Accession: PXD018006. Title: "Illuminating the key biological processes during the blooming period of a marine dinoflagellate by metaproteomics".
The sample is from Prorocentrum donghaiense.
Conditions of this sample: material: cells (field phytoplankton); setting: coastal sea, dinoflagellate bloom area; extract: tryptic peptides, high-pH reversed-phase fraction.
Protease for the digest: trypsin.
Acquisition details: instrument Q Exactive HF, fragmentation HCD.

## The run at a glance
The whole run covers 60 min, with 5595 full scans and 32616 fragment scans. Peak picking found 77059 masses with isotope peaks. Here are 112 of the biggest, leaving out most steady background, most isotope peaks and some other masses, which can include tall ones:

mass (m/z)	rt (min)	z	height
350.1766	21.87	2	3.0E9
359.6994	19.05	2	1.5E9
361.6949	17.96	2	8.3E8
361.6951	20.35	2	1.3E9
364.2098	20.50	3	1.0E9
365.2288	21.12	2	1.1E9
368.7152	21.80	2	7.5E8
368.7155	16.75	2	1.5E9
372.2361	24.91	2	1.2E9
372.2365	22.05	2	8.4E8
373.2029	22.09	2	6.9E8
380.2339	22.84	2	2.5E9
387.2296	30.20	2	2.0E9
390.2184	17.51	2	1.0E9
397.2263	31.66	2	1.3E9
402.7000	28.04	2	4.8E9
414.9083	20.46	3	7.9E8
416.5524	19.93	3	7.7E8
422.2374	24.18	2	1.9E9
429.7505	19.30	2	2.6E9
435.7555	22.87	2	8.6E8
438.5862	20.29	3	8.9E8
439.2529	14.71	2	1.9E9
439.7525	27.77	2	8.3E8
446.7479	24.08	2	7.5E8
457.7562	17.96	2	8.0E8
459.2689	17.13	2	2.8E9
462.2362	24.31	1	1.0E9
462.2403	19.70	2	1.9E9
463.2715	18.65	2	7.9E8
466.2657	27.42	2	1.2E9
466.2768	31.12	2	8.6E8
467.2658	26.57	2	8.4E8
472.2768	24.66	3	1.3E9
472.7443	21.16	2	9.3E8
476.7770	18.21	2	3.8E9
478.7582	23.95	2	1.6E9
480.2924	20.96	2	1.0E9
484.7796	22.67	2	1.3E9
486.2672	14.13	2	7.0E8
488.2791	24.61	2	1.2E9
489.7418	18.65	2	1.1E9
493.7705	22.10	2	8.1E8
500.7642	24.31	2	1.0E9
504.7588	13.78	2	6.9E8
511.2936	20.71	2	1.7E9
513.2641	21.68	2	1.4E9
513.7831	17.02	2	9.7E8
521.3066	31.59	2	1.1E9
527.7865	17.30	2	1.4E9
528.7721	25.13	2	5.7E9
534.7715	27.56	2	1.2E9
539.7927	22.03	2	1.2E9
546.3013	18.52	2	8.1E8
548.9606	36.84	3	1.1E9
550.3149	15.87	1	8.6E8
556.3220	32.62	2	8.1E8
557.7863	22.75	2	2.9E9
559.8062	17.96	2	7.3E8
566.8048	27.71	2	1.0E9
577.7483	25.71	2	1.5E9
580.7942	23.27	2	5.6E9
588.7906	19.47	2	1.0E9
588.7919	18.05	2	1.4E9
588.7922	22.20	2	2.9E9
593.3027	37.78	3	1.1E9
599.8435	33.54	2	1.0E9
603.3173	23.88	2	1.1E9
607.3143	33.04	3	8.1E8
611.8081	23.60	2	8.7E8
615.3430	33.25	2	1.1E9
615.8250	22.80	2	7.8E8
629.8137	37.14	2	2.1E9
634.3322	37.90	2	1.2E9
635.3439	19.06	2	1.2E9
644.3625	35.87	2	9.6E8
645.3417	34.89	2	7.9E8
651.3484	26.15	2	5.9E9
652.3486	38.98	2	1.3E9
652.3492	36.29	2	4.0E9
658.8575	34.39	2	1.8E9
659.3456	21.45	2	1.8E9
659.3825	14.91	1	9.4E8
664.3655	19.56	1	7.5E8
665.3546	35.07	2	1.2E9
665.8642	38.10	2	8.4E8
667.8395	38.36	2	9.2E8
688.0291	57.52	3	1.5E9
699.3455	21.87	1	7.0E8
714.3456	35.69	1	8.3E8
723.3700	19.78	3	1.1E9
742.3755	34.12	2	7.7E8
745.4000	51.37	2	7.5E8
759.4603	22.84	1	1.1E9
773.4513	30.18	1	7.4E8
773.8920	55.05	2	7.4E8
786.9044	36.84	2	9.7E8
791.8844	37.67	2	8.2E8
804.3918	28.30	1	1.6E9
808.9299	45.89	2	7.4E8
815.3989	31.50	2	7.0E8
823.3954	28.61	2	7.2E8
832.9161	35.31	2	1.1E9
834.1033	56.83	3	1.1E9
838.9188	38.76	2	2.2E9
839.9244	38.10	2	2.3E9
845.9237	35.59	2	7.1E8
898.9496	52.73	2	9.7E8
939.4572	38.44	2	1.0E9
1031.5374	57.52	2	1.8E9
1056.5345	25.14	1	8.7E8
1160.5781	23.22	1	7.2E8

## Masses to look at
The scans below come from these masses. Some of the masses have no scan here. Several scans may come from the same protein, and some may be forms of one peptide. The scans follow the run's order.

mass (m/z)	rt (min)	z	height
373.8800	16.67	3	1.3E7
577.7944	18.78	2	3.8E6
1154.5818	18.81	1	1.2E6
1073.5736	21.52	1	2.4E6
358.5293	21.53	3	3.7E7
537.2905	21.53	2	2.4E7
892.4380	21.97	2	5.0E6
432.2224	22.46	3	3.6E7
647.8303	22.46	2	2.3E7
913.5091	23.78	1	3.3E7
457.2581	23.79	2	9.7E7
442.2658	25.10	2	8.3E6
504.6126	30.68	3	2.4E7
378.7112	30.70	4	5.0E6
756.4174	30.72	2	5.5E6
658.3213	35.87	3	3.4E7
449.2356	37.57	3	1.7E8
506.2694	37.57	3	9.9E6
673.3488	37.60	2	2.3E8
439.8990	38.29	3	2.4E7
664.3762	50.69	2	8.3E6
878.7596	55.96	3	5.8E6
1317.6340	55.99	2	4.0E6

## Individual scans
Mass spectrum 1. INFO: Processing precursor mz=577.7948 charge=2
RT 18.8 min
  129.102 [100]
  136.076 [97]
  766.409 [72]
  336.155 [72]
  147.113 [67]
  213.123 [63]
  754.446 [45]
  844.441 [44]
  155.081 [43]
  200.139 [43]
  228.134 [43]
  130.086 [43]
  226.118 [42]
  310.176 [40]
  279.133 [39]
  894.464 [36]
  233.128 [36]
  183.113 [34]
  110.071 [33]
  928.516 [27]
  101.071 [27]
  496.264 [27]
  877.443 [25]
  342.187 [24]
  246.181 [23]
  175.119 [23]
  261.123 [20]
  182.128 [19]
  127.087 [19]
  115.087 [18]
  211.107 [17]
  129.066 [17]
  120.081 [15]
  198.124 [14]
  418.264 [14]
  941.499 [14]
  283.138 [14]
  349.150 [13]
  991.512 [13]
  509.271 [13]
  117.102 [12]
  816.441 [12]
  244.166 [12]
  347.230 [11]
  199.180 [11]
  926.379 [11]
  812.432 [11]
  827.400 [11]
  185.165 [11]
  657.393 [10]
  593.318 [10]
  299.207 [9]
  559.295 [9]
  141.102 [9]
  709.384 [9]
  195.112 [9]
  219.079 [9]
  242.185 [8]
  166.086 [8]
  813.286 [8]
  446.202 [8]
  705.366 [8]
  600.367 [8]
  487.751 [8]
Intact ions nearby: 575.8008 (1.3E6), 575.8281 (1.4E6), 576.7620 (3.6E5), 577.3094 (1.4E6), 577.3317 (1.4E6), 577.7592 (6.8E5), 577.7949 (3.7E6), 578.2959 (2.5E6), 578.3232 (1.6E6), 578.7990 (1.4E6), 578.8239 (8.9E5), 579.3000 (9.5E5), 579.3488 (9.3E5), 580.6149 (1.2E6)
Putative IDs: {"YPQGYQATVK": 0.99}
Annotation: 147.11 y1; 246.18 y2; 347.23 y3; 418.26 y4; 709.38 y6; 766.41 y7; 894.46 y8; 991.51 y9; 496.26 y9(2+); 261.12 b2; 446.20 b4; 129.10 y1-H2O; 130.09 y1-NH3; 877.44 y8-NH3; 487.75 y9-NH3(2+); 233.13 a2; 283.14 int PQG; 349.15 int QGY; 101.07 imm. Q; 136.08 imm. Y

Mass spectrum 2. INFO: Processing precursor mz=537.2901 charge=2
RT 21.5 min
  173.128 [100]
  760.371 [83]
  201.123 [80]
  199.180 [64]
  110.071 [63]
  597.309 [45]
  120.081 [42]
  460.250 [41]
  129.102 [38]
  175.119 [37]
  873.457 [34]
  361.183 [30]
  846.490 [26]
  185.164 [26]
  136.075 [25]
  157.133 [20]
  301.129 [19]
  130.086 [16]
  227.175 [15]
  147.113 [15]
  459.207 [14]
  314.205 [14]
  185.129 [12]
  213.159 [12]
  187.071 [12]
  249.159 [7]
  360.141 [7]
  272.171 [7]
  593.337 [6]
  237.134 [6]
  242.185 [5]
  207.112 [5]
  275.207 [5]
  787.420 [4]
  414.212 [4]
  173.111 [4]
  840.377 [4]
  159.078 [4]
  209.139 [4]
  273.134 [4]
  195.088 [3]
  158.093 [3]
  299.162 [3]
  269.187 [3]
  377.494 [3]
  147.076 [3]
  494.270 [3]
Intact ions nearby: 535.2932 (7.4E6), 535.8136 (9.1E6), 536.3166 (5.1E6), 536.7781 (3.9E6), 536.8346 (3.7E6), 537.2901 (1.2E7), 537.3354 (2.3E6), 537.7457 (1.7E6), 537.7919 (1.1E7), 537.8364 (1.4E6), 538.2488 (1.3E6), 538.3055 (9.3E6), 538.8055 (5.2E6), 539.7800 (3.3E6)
Putative IDs: {"SLIYHVGER": 0.99}
Annotation: 175.12 y1; 361.18 y3; 460.25 y4; 597.31 y5; 299.16 y5(2+); 760.37 y6; 873.46 y7; 201.12 b2; 314.21 b3; 158.09 y1-NH3; 173.13 a2; 159.08 int GE-CO; 187.07 int GE; 199.18 int LI-CO; 209.14 int HV-CO; 227.18 int LI; 237.13 int HV; 273.13 int YH-CO; 301.13 int YH; 414.21 int IYH; 110.07 imm. H; 136.08 imm. Y

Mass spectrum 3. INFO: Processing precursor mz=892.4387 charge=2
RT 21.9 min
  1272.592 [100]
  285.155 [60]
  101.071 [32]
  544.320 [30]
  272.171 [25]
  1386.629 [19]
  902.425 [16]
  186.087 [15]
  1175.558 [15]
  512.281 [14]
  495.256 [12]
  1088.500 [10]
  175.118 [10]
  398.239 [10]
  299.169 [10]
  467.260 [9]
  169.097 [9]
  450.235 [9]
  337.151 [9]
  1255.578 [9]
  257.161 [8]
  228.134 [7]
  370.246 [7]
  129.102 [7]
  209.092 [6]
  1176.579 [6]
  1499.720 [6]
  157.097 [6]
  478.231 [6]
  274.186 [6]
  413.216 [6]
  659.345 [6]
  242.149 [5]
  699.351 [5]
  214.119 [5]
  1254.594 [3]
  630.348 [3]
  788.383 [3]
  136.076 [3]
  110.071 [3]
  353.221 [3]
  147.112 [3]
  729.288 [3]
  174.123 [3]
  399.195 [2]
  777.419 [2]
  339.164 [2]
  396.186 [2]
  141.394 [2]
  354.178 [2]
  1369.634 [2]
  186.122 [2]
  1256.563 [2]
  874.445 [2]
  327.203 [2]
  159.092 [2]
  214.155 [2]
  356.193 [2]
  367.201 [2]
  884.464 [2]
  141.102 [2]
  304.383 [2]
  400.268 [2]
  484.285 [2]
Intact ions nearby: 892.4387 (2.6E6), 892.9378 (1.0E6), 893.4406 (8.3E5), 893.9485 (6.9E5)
Putative IDs: no confident match

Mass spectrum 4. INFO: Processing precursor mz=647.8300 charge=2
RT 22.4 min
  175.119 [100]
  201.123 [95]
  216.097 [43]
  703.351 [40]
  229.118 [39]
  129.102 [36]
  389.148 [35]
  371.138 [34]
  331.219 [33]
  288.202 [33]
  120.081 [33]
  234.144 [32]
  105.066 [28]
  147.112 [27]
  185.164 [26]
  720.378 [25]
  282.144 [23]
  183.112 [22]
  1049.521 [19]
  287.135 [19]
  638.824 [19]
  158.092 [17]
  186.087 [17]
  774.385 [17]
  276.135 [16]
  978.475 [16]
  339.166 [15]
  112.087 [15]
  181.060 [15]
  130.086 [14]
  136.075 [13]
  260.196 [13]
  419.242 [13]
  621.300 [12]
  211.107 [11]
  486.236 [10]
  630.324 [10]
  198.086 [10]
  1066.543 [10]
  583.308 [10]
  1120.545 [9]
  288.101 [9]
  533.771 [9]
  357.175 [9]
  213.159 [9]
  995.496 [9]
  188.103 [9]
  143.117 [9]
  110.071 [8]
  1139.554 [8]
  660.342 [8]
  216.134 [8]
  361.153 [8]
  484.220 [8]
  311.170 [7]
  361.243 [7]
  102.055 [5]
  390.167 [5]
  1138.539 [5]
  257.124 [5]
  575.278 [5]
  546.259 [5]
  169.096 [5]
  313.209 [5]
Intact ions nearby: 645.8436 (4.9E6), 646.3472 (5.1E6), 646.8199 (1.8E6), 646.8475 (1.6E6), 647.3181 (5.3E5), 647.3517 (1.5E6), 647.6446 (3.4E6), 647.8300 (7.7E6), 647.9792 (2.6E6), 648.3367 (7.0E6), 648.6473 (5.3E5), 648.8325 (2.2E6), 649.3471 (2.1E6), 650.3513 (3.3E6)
Putative IDs: {"EVAGFAPYERR": 0.99}
Annotation: 175.12 y1; 331.22 y2; 720.38 y5; 995.50 y8; 1066.54 y9; 533.77 y9(2+); 583.31 y10(2+); 229.12 b2; 357.18 b4; 575.28 b6; 1120.55 b10; 158.09 y1-NH3; 313.21 y2-H2O; 703.35 y5-NH3; 774.39 y6-NH3; 978.48 y8-NH3; 1049.52 y9-NH3; 211.11 b2-H2O; 282.14 b3-H2O; 339.17 b4-H2O; 486.24 b5-H2O; 102.06 a1; 201.12 a2; 638.82 precursor-H2O(2+); 169.10 int AP; 276.14 int AGF; 390.17 int PYE; 112.09 imm. R-NH3; 120.08 imm. F; 136.08 imm. Y

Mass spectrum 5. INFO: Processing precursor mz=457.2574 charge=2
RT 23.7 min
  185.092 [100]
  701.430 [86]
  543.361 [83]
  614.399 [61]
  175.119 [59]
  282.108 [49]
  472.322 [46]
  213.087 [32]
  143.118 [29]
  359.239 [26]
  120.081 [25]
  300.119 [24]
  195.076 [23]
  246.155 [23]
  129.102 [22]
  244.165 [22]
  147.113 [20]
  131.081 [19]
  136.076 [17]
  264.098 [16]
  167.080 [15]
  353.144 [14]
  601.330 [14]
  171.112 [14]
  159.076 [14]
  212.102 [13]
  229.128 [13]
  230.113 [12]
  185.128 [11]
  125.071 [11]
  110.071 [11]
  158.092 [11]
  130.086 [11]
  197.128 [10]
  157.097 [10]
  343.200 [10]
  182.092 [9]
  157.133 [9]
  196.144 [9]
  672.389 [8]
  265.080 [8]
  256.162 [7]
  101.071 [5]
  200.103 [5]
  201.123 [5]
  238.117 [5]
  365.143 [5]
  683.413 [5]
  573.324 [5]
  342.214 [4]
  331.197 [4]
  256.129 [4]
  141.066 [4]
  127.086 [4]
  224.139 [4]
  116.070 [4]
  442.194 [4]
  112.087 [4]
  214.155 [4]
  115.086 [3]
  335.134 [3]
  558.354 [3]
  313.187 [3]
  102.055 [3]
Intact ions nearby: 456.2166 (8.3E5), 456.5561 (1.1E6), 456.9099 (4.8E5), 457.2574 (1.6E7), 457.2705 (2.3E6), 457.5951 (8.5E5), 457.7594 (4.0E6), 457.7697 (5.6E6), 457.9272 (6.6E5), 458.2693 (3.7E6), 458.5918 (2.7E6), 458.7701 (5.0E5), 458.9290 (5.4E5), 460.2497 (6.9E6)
Putative IDs: {"DPSAALIAR": 0.99}
Annotation: 175.12 y1; 246.16 y2; 359.24 y3; 472.32 y4; 543.36 y5; 614.40 y6; 701.43 y7; 213.09 b2; 300.12 b3; 442.19 b5; 158.09 y1-NH3; 229.13 y2-NH3; 342.21 y3-NH3; 683.41 y7-H2O; 195.08 b2-H2O; 282.11 b3-H2O; 353.14 b4-H2O; 185.09 a2; 131.08 int SA-CO; 141.07 int SA-H2O; 157.13 int AL-CO; 159.08 int SA; 185.13 int AL; 212.10 int SAA-H2O; 230.11 int SAA; 238.12 int PSA-H2O; 256.13 int PSA; 112.09 imm. R-NH3

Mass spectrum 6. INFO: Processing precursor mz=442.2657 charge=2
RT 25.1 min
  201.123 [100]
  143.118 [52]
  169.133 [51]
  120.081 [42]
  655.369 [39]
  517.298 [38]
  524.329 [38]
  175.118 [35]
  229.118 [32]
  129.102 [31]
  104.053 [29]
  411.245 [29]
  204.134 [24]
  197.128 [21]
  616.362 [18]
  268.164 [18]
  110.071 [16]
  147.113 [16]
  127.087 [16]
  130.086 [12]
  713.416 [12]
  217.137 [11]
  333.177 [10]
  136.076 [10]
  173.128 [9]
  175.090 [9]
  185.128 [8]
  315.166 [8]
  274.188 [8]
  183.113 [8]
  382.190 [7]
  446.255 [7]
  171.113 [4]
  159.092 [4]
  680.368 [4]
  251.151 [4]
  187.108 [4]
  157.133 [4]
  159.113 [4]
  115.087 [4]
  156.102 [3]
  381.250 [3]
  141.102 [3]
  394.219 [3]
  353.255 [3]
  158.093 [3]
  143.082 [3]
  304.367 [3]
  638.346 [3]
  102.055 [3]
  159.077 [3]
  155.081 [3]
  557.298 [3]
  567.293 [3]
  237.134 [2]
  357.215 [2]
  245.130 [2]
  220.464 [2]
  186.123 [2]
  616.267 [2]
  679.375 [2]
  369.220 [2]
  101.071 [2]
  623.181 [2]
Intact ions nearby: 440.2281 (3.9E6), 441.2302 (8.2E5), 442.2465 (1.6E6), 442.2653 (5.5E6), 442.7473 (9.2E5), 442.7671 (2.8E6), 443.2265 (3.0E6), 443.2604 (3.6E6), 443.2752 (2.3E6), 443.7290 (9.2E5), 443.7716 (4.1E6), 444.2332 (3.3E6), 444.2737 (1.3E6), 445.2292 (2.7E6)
Putative IDs: {"GIPVALEGK": 0.99}
Annotation: 147.11 y1; 204.13 y2; 333.18 y3; 446.26 y4; 517.30 y5; 616.36 y6; 713.42 y7; 357.22 y7(2+); 171.11 b2; 268.16 b3; 129.10 y1-H2O; 130.09 y1-NH3; 186.12 y2-H2O; 187.11 y2-NH3; 315.17 y3-H2O; 143.12 a2; 381.25 int IPVA; 102.06 imm. E

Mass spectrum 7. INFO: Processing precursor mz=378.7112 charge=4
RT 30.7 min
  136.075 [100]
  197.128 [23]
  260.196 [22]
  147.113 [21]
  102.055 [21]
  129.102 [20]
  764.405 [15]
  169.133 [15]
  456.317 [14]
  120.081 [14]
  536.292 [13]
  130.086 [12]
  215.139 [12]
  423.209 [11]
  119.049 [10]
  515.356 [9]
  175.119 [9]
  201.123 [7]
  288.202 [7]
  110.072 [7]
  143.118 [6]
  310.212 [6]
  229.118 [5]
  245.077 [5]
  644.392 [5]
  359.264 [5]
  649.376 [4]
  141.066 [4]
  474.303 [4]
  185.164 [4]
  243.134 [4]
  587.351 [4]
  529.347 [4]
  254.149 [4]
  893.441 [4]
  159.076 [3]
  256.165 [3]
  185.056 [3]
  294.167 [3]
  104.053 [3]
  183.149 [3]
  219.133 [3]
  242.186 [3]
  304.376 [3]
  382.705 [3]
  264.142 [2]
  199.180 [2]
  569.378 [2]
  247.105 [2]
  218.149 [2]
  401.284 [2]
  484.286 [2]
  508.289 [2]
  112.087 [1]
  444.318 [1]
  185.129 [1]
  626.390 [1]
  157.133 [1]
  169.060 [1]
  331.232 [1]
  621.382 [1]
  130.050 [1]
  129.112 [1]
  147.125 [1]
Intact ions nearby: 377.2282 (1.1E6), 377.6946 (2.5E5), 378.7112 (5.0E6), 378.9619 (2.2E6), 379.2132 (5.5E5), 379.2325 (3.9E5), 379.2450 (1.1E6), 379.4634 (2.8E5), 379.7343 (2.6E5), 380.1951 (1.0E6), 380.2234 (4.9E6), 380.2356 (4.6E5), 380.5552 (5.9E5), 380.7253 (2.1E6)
Putative IDs: {"RHELLDEYPVLK": 0.99}
Annotation: 147.11 y1; 260.20 y2; 359.26 y3; 456.32 y4; 294.17 b2; 423.21 b3; 536.29 b4; 649.38 b5; 764.41 b6; 382.71 b6(2+); 893.44 b7; 129.10 y1-H2O; 130.09 y1-NH3; 242.19 y2-H2O; 129.11 a1; 621.38 a5; 169.13 int PV-CO; 197.13 int PV; 201.12 int LD-CO; 215.14 int EL-CO; 229.12 int LD; 243.13 int EL; 245.08 int DE; 310.21 int PVL; 102.06 imm. E; 110.07 imm. H; 112.09 imm. R-NH3; 136.08 imm. Y

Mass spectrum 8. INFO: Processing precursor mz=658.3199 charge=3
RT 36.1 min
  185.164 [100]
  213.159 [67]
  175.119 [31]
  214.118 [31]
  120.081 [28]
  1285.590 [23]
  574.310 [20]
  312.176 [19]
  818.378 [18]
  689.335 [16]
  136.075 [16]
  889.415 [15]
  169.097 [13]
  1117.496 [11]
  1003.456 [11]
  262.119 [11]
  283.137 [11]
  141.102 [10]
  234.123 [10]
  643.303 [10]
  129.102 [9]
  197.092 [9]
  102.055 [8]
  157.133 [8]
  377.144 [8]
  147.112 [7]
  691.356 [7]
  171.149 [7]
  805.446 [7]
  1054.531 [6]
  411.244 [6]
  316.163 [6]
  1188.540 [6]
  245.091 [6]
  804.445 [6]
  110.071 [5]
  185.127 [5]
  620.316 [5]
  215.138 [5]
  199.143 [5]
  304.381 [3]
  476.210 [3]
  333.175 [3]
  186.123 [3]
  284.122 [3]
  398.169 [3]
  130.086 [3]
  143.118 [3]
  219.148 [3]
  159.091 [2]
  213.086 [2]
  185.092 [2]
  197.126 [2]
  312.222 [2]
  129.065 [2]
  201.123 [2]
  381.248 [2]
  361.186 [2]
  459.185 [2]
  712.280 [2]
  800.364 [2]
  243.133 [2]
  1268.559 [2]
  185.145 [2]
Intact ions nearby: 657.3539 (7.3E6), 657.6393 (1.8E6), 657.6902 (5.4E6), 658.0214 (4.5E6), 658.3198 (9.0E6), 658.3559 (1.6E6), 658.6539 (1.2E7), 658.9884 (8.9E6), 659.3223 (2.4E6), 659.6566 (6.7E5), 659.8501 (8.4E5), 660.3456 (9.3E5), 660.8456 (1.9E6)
Putative IDs: {"LVVNFDPANNAEDYVHR": 0.99}
Annotation: 175.12 y1; 312.18 y2; 411.24 y3; 574.31 y4; 689.34 y5; 818.38 y6; 889.42 y7; 1003.46 y8; 1117.50 y9; 1188.54 y10; 1285.59 y11; 643.30 y11(2+); 213.16 b2; 800.36 y6-H2O; 1268.56 y11-NH3; 185.16 a2; 141.10 int PA-CO; 169.10 int PA; 171.15 int VV-CO; 185.09 int DP-CO; 186.12 int VN-CO; 199.14 int VV; 213.09 int DP; 214.12 int VN; 234.12 int NF-CO; 262.12 int NF; 283.14 int PAN; 284.12 int DPA; 361.19 int VNF; 377.14 int NFD; 398.17 int DPAN; 476.21 int VNFD; 102.06 imm. E; 110.07 imm. H; 120.08 imm. F; 136.08 imm. Y

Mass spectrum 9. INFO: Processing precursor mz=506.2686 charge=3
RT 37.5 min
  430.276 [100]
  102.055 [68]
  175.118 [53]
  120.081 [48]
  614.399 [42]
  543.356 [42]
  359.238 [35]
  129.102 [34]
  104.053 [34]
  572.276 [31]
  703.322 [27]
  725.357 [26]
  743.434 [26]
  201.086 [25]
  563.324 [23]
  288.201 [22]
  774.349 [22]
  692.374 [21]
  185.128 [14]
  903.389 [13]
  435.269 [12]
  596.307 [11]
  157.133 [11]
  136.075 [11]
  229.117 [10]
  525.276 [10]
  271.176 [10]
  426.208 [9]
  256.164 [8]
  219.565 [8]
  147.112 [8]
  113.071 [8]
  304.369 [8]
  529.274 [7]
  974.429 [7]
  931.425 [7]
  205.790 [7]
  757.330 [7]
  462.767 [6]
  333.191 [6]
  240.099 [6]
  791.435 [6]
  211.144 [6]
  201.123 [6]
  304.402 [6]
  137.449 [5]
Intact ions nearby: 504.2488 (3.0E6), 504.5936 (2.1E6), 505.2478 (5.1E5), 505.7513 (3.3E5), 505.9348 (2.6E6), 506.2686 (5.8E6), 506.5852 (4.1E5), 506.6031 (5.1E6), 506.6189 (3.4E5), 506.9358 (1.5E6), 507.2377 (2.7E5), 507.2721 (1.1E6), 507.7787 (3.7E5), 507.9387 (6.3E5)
Putative IDs: {"K[Carbamyl]RDEMAEALAALR": 0.70, "[Carbamyl]-KRDEMAEALAALR": 0.15, "another sequence or form": 0.15}
The peaks do not settle the modification site.
Annotation (first sequence): 175.12 y1; 288.20 y2; 359.24 y3; 430.28 y4; 543.36 y5; 614.40 y6; 743.43 y7; 572.28 b4; 703.32 b5; 774.35 b6; 903.39 b7; 974.43 b8; 271.18 y2-NH3; 529.27 y10-NH3(2+); 426.21 b3-NH3; 757.33 b6-NH3; 157.13 int AL-CO; 185.13 int AL; 201.09 int AE; 256.16 int ALA; 102.06 imm. E; 104.05 imm. M

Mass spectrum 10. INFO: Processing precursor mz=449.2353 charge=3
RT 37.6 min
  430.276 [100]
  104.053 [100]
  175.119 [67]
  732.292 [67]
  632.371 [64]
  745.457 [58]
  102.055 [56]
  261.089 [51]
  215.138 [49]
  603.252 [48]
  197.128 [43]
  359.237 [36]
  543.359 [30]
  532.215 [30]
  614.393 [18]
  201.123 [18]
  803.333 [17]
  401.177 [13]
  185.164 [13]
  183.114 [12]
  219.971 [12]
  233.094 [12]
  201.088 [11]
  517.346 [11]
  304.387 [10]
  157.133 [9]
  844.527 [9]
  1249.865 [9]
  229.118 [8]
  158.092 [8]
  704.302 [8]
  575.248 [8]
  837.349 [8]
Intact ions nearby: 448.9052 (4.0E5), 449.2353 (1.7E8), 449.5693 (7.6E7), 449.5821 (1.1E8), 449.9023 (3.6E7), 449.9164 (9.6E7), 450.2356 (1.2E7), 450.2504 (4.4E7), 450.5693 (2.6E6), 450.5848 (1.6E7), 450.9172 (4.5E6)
Putative IDs: {"RDEMAEALAALR": 0.99}
Annotation: 175.12 y1; 359.24 y3; 430.28 y4; 543.36 y5; 614.39 y6; 401.18 b3; 201.09 b3(2+); 532.22 b4; 603.25 b5; 732.29 b6; 803.33 b7; 158.09 y1-NH3; 704.30 a6; 233.09 int EM-CO; 261.09 int EM; 102.06 imm. E; 104.05 imm. M

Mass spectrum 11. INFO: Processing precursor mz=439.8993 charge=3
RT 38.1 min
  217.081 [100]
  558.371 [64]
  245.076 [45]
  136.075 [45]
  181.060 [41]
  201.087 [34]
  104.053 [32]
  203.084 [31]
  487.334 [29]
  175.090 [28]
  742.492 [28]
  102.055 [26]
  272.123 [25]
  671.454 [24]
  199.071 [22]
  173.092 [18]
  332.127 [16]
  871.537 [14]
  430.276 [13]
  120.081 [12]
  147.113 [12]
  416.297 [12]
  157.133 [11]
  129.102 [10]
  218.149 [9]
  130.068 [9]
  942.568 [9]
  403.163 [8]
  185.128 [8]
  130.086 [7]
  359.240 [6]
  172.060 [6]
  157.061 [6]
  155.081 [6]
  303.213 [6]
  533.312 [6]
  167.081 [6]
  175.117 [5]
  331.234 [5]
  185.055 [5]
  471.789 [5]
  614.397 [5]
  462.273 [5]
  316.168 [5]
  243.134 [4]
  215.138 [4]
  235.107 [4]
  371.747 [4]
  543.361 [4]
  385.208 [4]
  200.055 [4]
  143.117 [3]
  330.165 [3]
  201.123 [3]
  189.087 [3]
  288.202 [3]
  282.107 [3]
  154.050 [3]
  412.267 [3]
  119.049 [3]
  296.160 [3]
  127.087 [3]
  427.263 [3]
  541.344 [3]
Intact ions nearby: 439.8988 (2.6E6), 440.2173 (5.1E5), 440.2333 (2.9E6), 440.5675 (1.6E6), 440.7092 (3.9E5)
Putative IDs: {"DEMAEALAALRK": 0.99}
Annotation: 147.11 y1; 303.21 y2; 416.30 y3; 487.33 y4; 558.37 y5; 671.45 y6; 742.49 y7; 371.75 y7(2+); 871.54 y8; 942.57 y9; 471.79 y9(2+); 245.08 b2; 129.10 y1-H2O; 130.09 y1-NH3; 541.34 y5-NH3; 427.26 y8-H2O(2+); 217.08 a2; 157.13 int AL-CO; 173.09 int AE-CO; 175.09 int MA-CO; 185.13 int AL; 201.09 int AE; 203.08 int MA; 272.12 int AEA; 332.13 int EMA; 385.21 int AEAL; 403.16 int MAEA; 412.27 int AALR; 102.06 imm. E; 104.05 imm. M

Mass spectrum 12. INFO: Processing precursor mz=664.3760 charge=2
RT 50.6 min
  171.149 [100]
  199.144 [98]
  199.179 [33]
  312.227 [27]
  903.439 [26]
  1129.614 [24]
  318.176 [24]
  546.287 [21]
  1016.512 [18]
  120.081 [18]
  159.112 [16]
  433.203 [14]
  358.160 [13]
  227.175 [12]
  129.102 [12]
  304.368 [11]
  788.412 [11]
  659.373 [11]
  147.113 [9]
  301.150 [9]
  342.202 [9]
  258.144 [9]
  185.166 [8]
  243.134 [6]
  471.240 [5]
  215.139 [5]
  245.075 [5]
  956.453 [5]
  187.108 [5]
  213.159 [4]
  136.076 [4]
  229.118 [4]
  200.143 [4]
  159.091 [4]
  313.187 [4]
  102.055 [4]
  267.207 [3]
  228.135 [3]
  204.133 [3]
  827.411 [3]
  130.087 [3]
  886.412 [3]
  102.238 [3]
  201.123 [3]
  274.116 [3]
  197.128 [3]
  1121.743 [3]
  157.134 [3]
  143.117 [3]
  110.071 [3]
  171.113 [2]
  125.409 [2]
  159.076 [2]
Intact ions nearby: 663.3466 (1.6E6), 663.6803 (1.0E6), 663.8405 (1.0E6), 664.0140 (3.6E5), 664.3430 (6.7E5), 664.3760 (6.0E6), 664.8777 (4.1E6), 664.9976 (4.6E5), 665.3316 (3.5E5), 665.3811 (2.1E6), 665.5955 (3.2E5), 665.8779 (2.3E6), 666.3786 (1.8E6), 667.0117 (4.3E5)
Putative IDs: {"VVLLDELLDNGK": 0.99}
Annotation: 147.11 y1; 204.13 y2; 318.18 y3; 433.20 y4; 546.29 y5; 659.37 y6; 788.41 y7; 903.44 y8; 1129.61 y10; 199.14 b2; 312.23 b3; 129.10 y1-H2O; 130.09 y1-NH3; 187.11 y2-NH3; 301.15 y3-NH3; 886.41 y8-NH3; 171.15 a2; 185.17 int VL-CO; 199.18 int LL-CO; 201.12 int LD-CO; 213.16 int VL; 215.14 int EL-CO; 227.18 int LL; 229.12 int LD; 243.13 int EL; 245.08 int DE; 342.20 int LLD; 358.16 int LDE; 471.24 int LLDE; 102.06 imm. E

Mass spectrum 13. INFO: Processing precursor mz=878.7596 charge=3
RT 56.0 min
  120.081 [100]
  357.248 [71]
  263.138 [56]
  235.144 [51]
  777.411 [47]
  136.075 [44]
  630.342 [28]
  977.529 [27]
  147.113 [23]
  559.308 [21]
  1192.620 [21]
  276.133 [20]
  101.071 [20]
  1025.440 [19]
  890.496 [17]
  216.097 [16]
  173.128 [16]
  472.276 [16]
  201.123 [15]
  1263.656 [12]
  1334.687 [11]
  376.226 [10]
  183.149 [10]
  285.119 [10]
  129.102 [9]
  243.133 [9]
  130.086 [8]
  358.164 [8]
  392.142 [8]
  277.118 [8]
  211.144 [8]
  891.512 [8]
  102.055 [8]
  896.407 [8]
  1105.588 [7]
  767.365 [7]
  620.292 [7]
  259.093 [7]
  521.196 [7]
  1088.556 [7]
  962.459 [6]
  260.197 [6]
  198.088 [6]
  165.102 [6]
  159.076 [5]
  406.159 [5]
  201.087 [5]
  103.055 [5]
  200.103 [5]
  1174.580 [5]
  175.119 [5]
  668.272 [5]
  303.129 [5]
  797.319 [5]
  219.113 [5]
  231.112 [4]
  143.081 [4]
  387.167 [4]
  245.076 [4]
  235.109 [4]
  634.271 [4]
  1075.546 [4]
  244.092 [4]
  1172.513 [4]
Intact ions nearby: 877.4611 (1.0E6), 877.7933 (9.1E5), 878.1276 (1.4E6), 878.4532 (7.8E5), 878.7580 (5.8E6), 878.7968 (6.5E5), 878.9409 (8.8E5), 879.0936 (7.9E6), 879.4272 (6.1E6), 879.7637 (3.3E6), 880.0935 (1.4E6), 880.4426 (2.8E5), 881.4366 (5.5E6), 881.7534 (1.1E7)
Putative IDs: {"VYLEDFEEFQAASQSLFASDPLK": 0.99}
Annotation: 147.11 y1; 260.20 y2; 357.25 y3; 472.28 y4; 559.31 y5; 630.34 y6; 777.41 y7; 890.50 y8; 977.53 y9; 1105.59 y10; 1192.62 y11; 1263.66 y12; 1334.69 y13; 263.14 b2; 376.23 b3; 620.29 b5; 767.37 b6; 896.41 b7; 1025.44 b8; 1172.51 b9; 129.10 y1-H2O; 130.09 y1-NH3; 1088.56 y10-NH3; 235.14 a2; 143.08 int AA; 159.08 int AS; 173.13 int SL-CO; 183.15 int PL-CO; 198.09 int SQ-H2O; 200.10 int QA; 201.12 int SL; 211.14 int PL; 216.10 int SQ; 219.11 int FA; 243.13 int LE; 245.08 int ED; 259.09 int EE; 276.13 int FQ; 277.12 int FE; 285.12 int SQS-H2O; 303.13 int SQS; 392.14 int EDF; 406.16 int FEE; 101.07 imm. Q; 102.06 imm. E; 120.08 imm. F; 136.08 imm. Y

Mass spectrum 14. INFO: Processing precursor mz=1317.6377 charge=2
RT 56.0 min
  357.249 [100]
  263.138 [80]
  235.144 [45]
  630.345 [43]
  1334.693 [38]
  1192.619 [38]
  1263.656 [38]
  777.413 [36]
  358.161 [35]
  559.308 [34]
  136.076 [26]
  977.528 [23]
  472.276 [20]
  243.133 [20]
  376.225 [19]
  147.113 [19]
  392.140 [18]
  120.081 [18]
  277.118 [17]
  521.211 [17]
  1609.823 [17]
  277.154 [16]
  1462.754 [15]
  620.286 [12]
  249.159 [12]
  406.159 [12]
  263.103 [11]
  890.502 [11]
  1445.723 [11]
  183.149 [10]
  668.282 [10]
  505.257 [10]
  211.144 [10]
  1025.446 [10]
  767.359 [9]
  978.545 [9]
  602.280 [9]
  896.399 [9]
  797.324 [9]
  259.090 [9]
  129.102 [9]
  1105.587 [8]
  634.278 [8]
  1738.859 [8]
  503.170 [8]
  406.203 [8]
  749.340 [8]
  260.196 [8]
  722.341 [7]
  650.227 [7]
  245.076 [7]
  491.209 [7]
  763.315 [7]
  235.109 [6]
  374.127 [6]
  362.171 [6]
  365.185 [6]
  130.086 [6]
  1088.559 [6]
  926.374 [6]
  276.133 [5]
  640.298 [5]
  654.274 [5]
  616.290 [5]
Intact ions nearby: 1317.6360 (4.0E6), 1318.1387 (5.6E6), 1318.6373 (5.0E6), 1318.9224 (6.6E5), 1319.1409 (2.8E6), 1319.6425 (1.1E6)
The same neutral mass as scan 13, in a different charge state and at about the same time. Recurring here: that scan's y6, y7, y8, y9, y10, y11, y12 and y13.
Putative IDs: {"VYLEDFEEFQAASQSLFASDPLK": 0.99}
Annotation: 147.11 y1; 260.20 y2; 357.25 y3; 472.28 y4; 559.31 y5; 630.35 y6; 777.41 y7; 890.50 y8; 977.53 y9; 1105.59 y10; 1192.62 y11; 1263.66 y12; 1334.69 y13; 1462.75 y14; 1609.82 y15; 1738.86 y16; 263.14 b2; 376.23 b3; 620.29 b5; 767.36 b6; 896.40 b7; 1025.45 b8; 129.10 y1-H2O; 130.09 y1-NH3; 1088.56 y10-NH3; 1445.72 y14-NH3; 602.28 b5-H2O; 235.14 a2; 183.15 int PL-CO; 211.14 int PL; 235.11 int DF-CO; 243.13 int LE; 245.08 int ED; 249.16 int YL-CO; 259.09 int EE; 263.10 int DF; 276.13 int FQ; 277.12 int FE; 277.15 int YL; 358.16 int LED; 406.16 int FEE; 120.08 imm. F; 136.08 imm. Y

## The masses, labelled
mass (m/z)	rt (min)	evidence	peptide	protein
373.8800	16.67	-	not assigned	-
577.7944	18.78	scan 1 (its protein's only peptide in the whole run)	YPQGYQATVK	DRBM domain-containing protein (A0ABN9Q3K7) (rests on one peptide)
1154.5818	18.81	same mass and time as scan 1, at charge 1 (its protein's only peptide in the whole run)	YPQGYQATVK	DRBM domain-containing protein (A0ABN9Q3K7) (rests on one peptide)
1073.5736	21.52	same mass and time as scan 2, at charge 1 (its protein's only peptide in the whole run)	SLIYHVGER	Bestrophin homolog (A0ABN9V816) (rests on one peptide)
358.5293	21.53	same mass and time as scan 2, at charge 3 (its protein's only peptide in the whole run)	SLIYHVGER	Bestrophin homolog (A0ABN9V816) (rests on one peptide)
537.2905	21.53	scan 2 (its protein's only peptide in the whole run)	SLIYHVGER	Bestrophin homolog (A0ABN9V816) (rests on one peptide)
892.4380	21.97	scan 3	not assigned	-
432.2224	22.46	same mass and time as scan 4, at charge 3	EVAGFAPYERR	60S ribosomal protein L36 (A0ABN9XRC4)
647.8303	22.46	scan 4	EVAGFAPYERR	60S ribosomal protein L36 (A0ABN9XRC4)
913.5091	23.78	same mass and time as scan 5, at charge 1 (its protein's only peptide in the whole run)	DPSAALIAR	RRM domain-containing protein (A0ABN9T8K2) (rests on one peptide)
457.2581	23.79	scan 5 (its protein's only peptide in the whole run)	DPSAALIAR	RRM domain-containing protein (A0ABN9T8K2) (rests on one peptide)
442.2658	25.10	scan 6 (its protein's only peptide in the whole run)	GIPVALEGK	RNA helicase (A0ABN9X9R1) (rests on one peptide)
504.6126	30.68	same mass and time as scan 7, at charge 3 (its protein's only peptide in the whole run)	RHELLDEYPVLK	Uncharacterized protein (A0ABN9QET7) (rests on one peptide)
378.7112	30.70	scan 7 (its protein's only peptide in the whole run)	RHELLDEYPVLK	Uncharacterized protein (A0ABN9QET7) (rests on one peptide)
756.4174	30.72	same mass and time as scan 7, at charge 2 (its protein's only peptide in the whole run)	RHELLDEYPVLK	Uncharacterized protein (A0ABN9QET7) (rests on one peptide)
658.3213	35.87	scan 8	LVVNFDPANNAEDYVHR	RNA helicase (A0ABN9RTA6)
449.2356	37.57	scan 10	RDEMAEALAALR	60S ribosomal protein L36 (A0ABN9XRC4)
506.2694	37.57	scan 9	K[Carbamyl]RDEMAEALAALR (site uncertain)	60S ribosomal protein L36 (A0ABN9XRC4)
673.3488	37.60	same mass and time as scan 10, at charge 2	RDEMAEALAALR	60S ribosomal protein L36 (A0ABN9XRC4)
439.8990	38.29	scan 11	DEMAEALAALRK	60S ribosomal protein L36 (A0ABN9XRC4)
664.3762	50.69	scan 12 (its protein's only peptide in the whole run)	VVLLDELLDNGK	Phosphoribosyltransferase domain-containing protein (A0ABN9S8Q8) (rests on one peptide)
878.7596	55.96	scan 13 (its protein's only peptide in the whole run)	VYLEDFEEFQAASQSLFASDPLK	SRP9 domain-containing protein (A0ABN9YEJ2) (rests on one peptide)
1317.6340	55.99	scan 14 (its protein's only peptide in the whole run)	VYLEDFEEFQAASQSLFASDPLK	SRP9 domain-containing protein (A0ABN9YEJ2) (rests on one peptide)

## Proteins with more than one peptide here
- Scans 4, 9, 10 and 11: 4 peptides of 60S ribosomal protein L36 (PCOR1329_LOCUS79113, A0ABN9XRC4, Prorocentrum cordatum). These scans cover residues 331-341 and 374-387 of its 447 residues.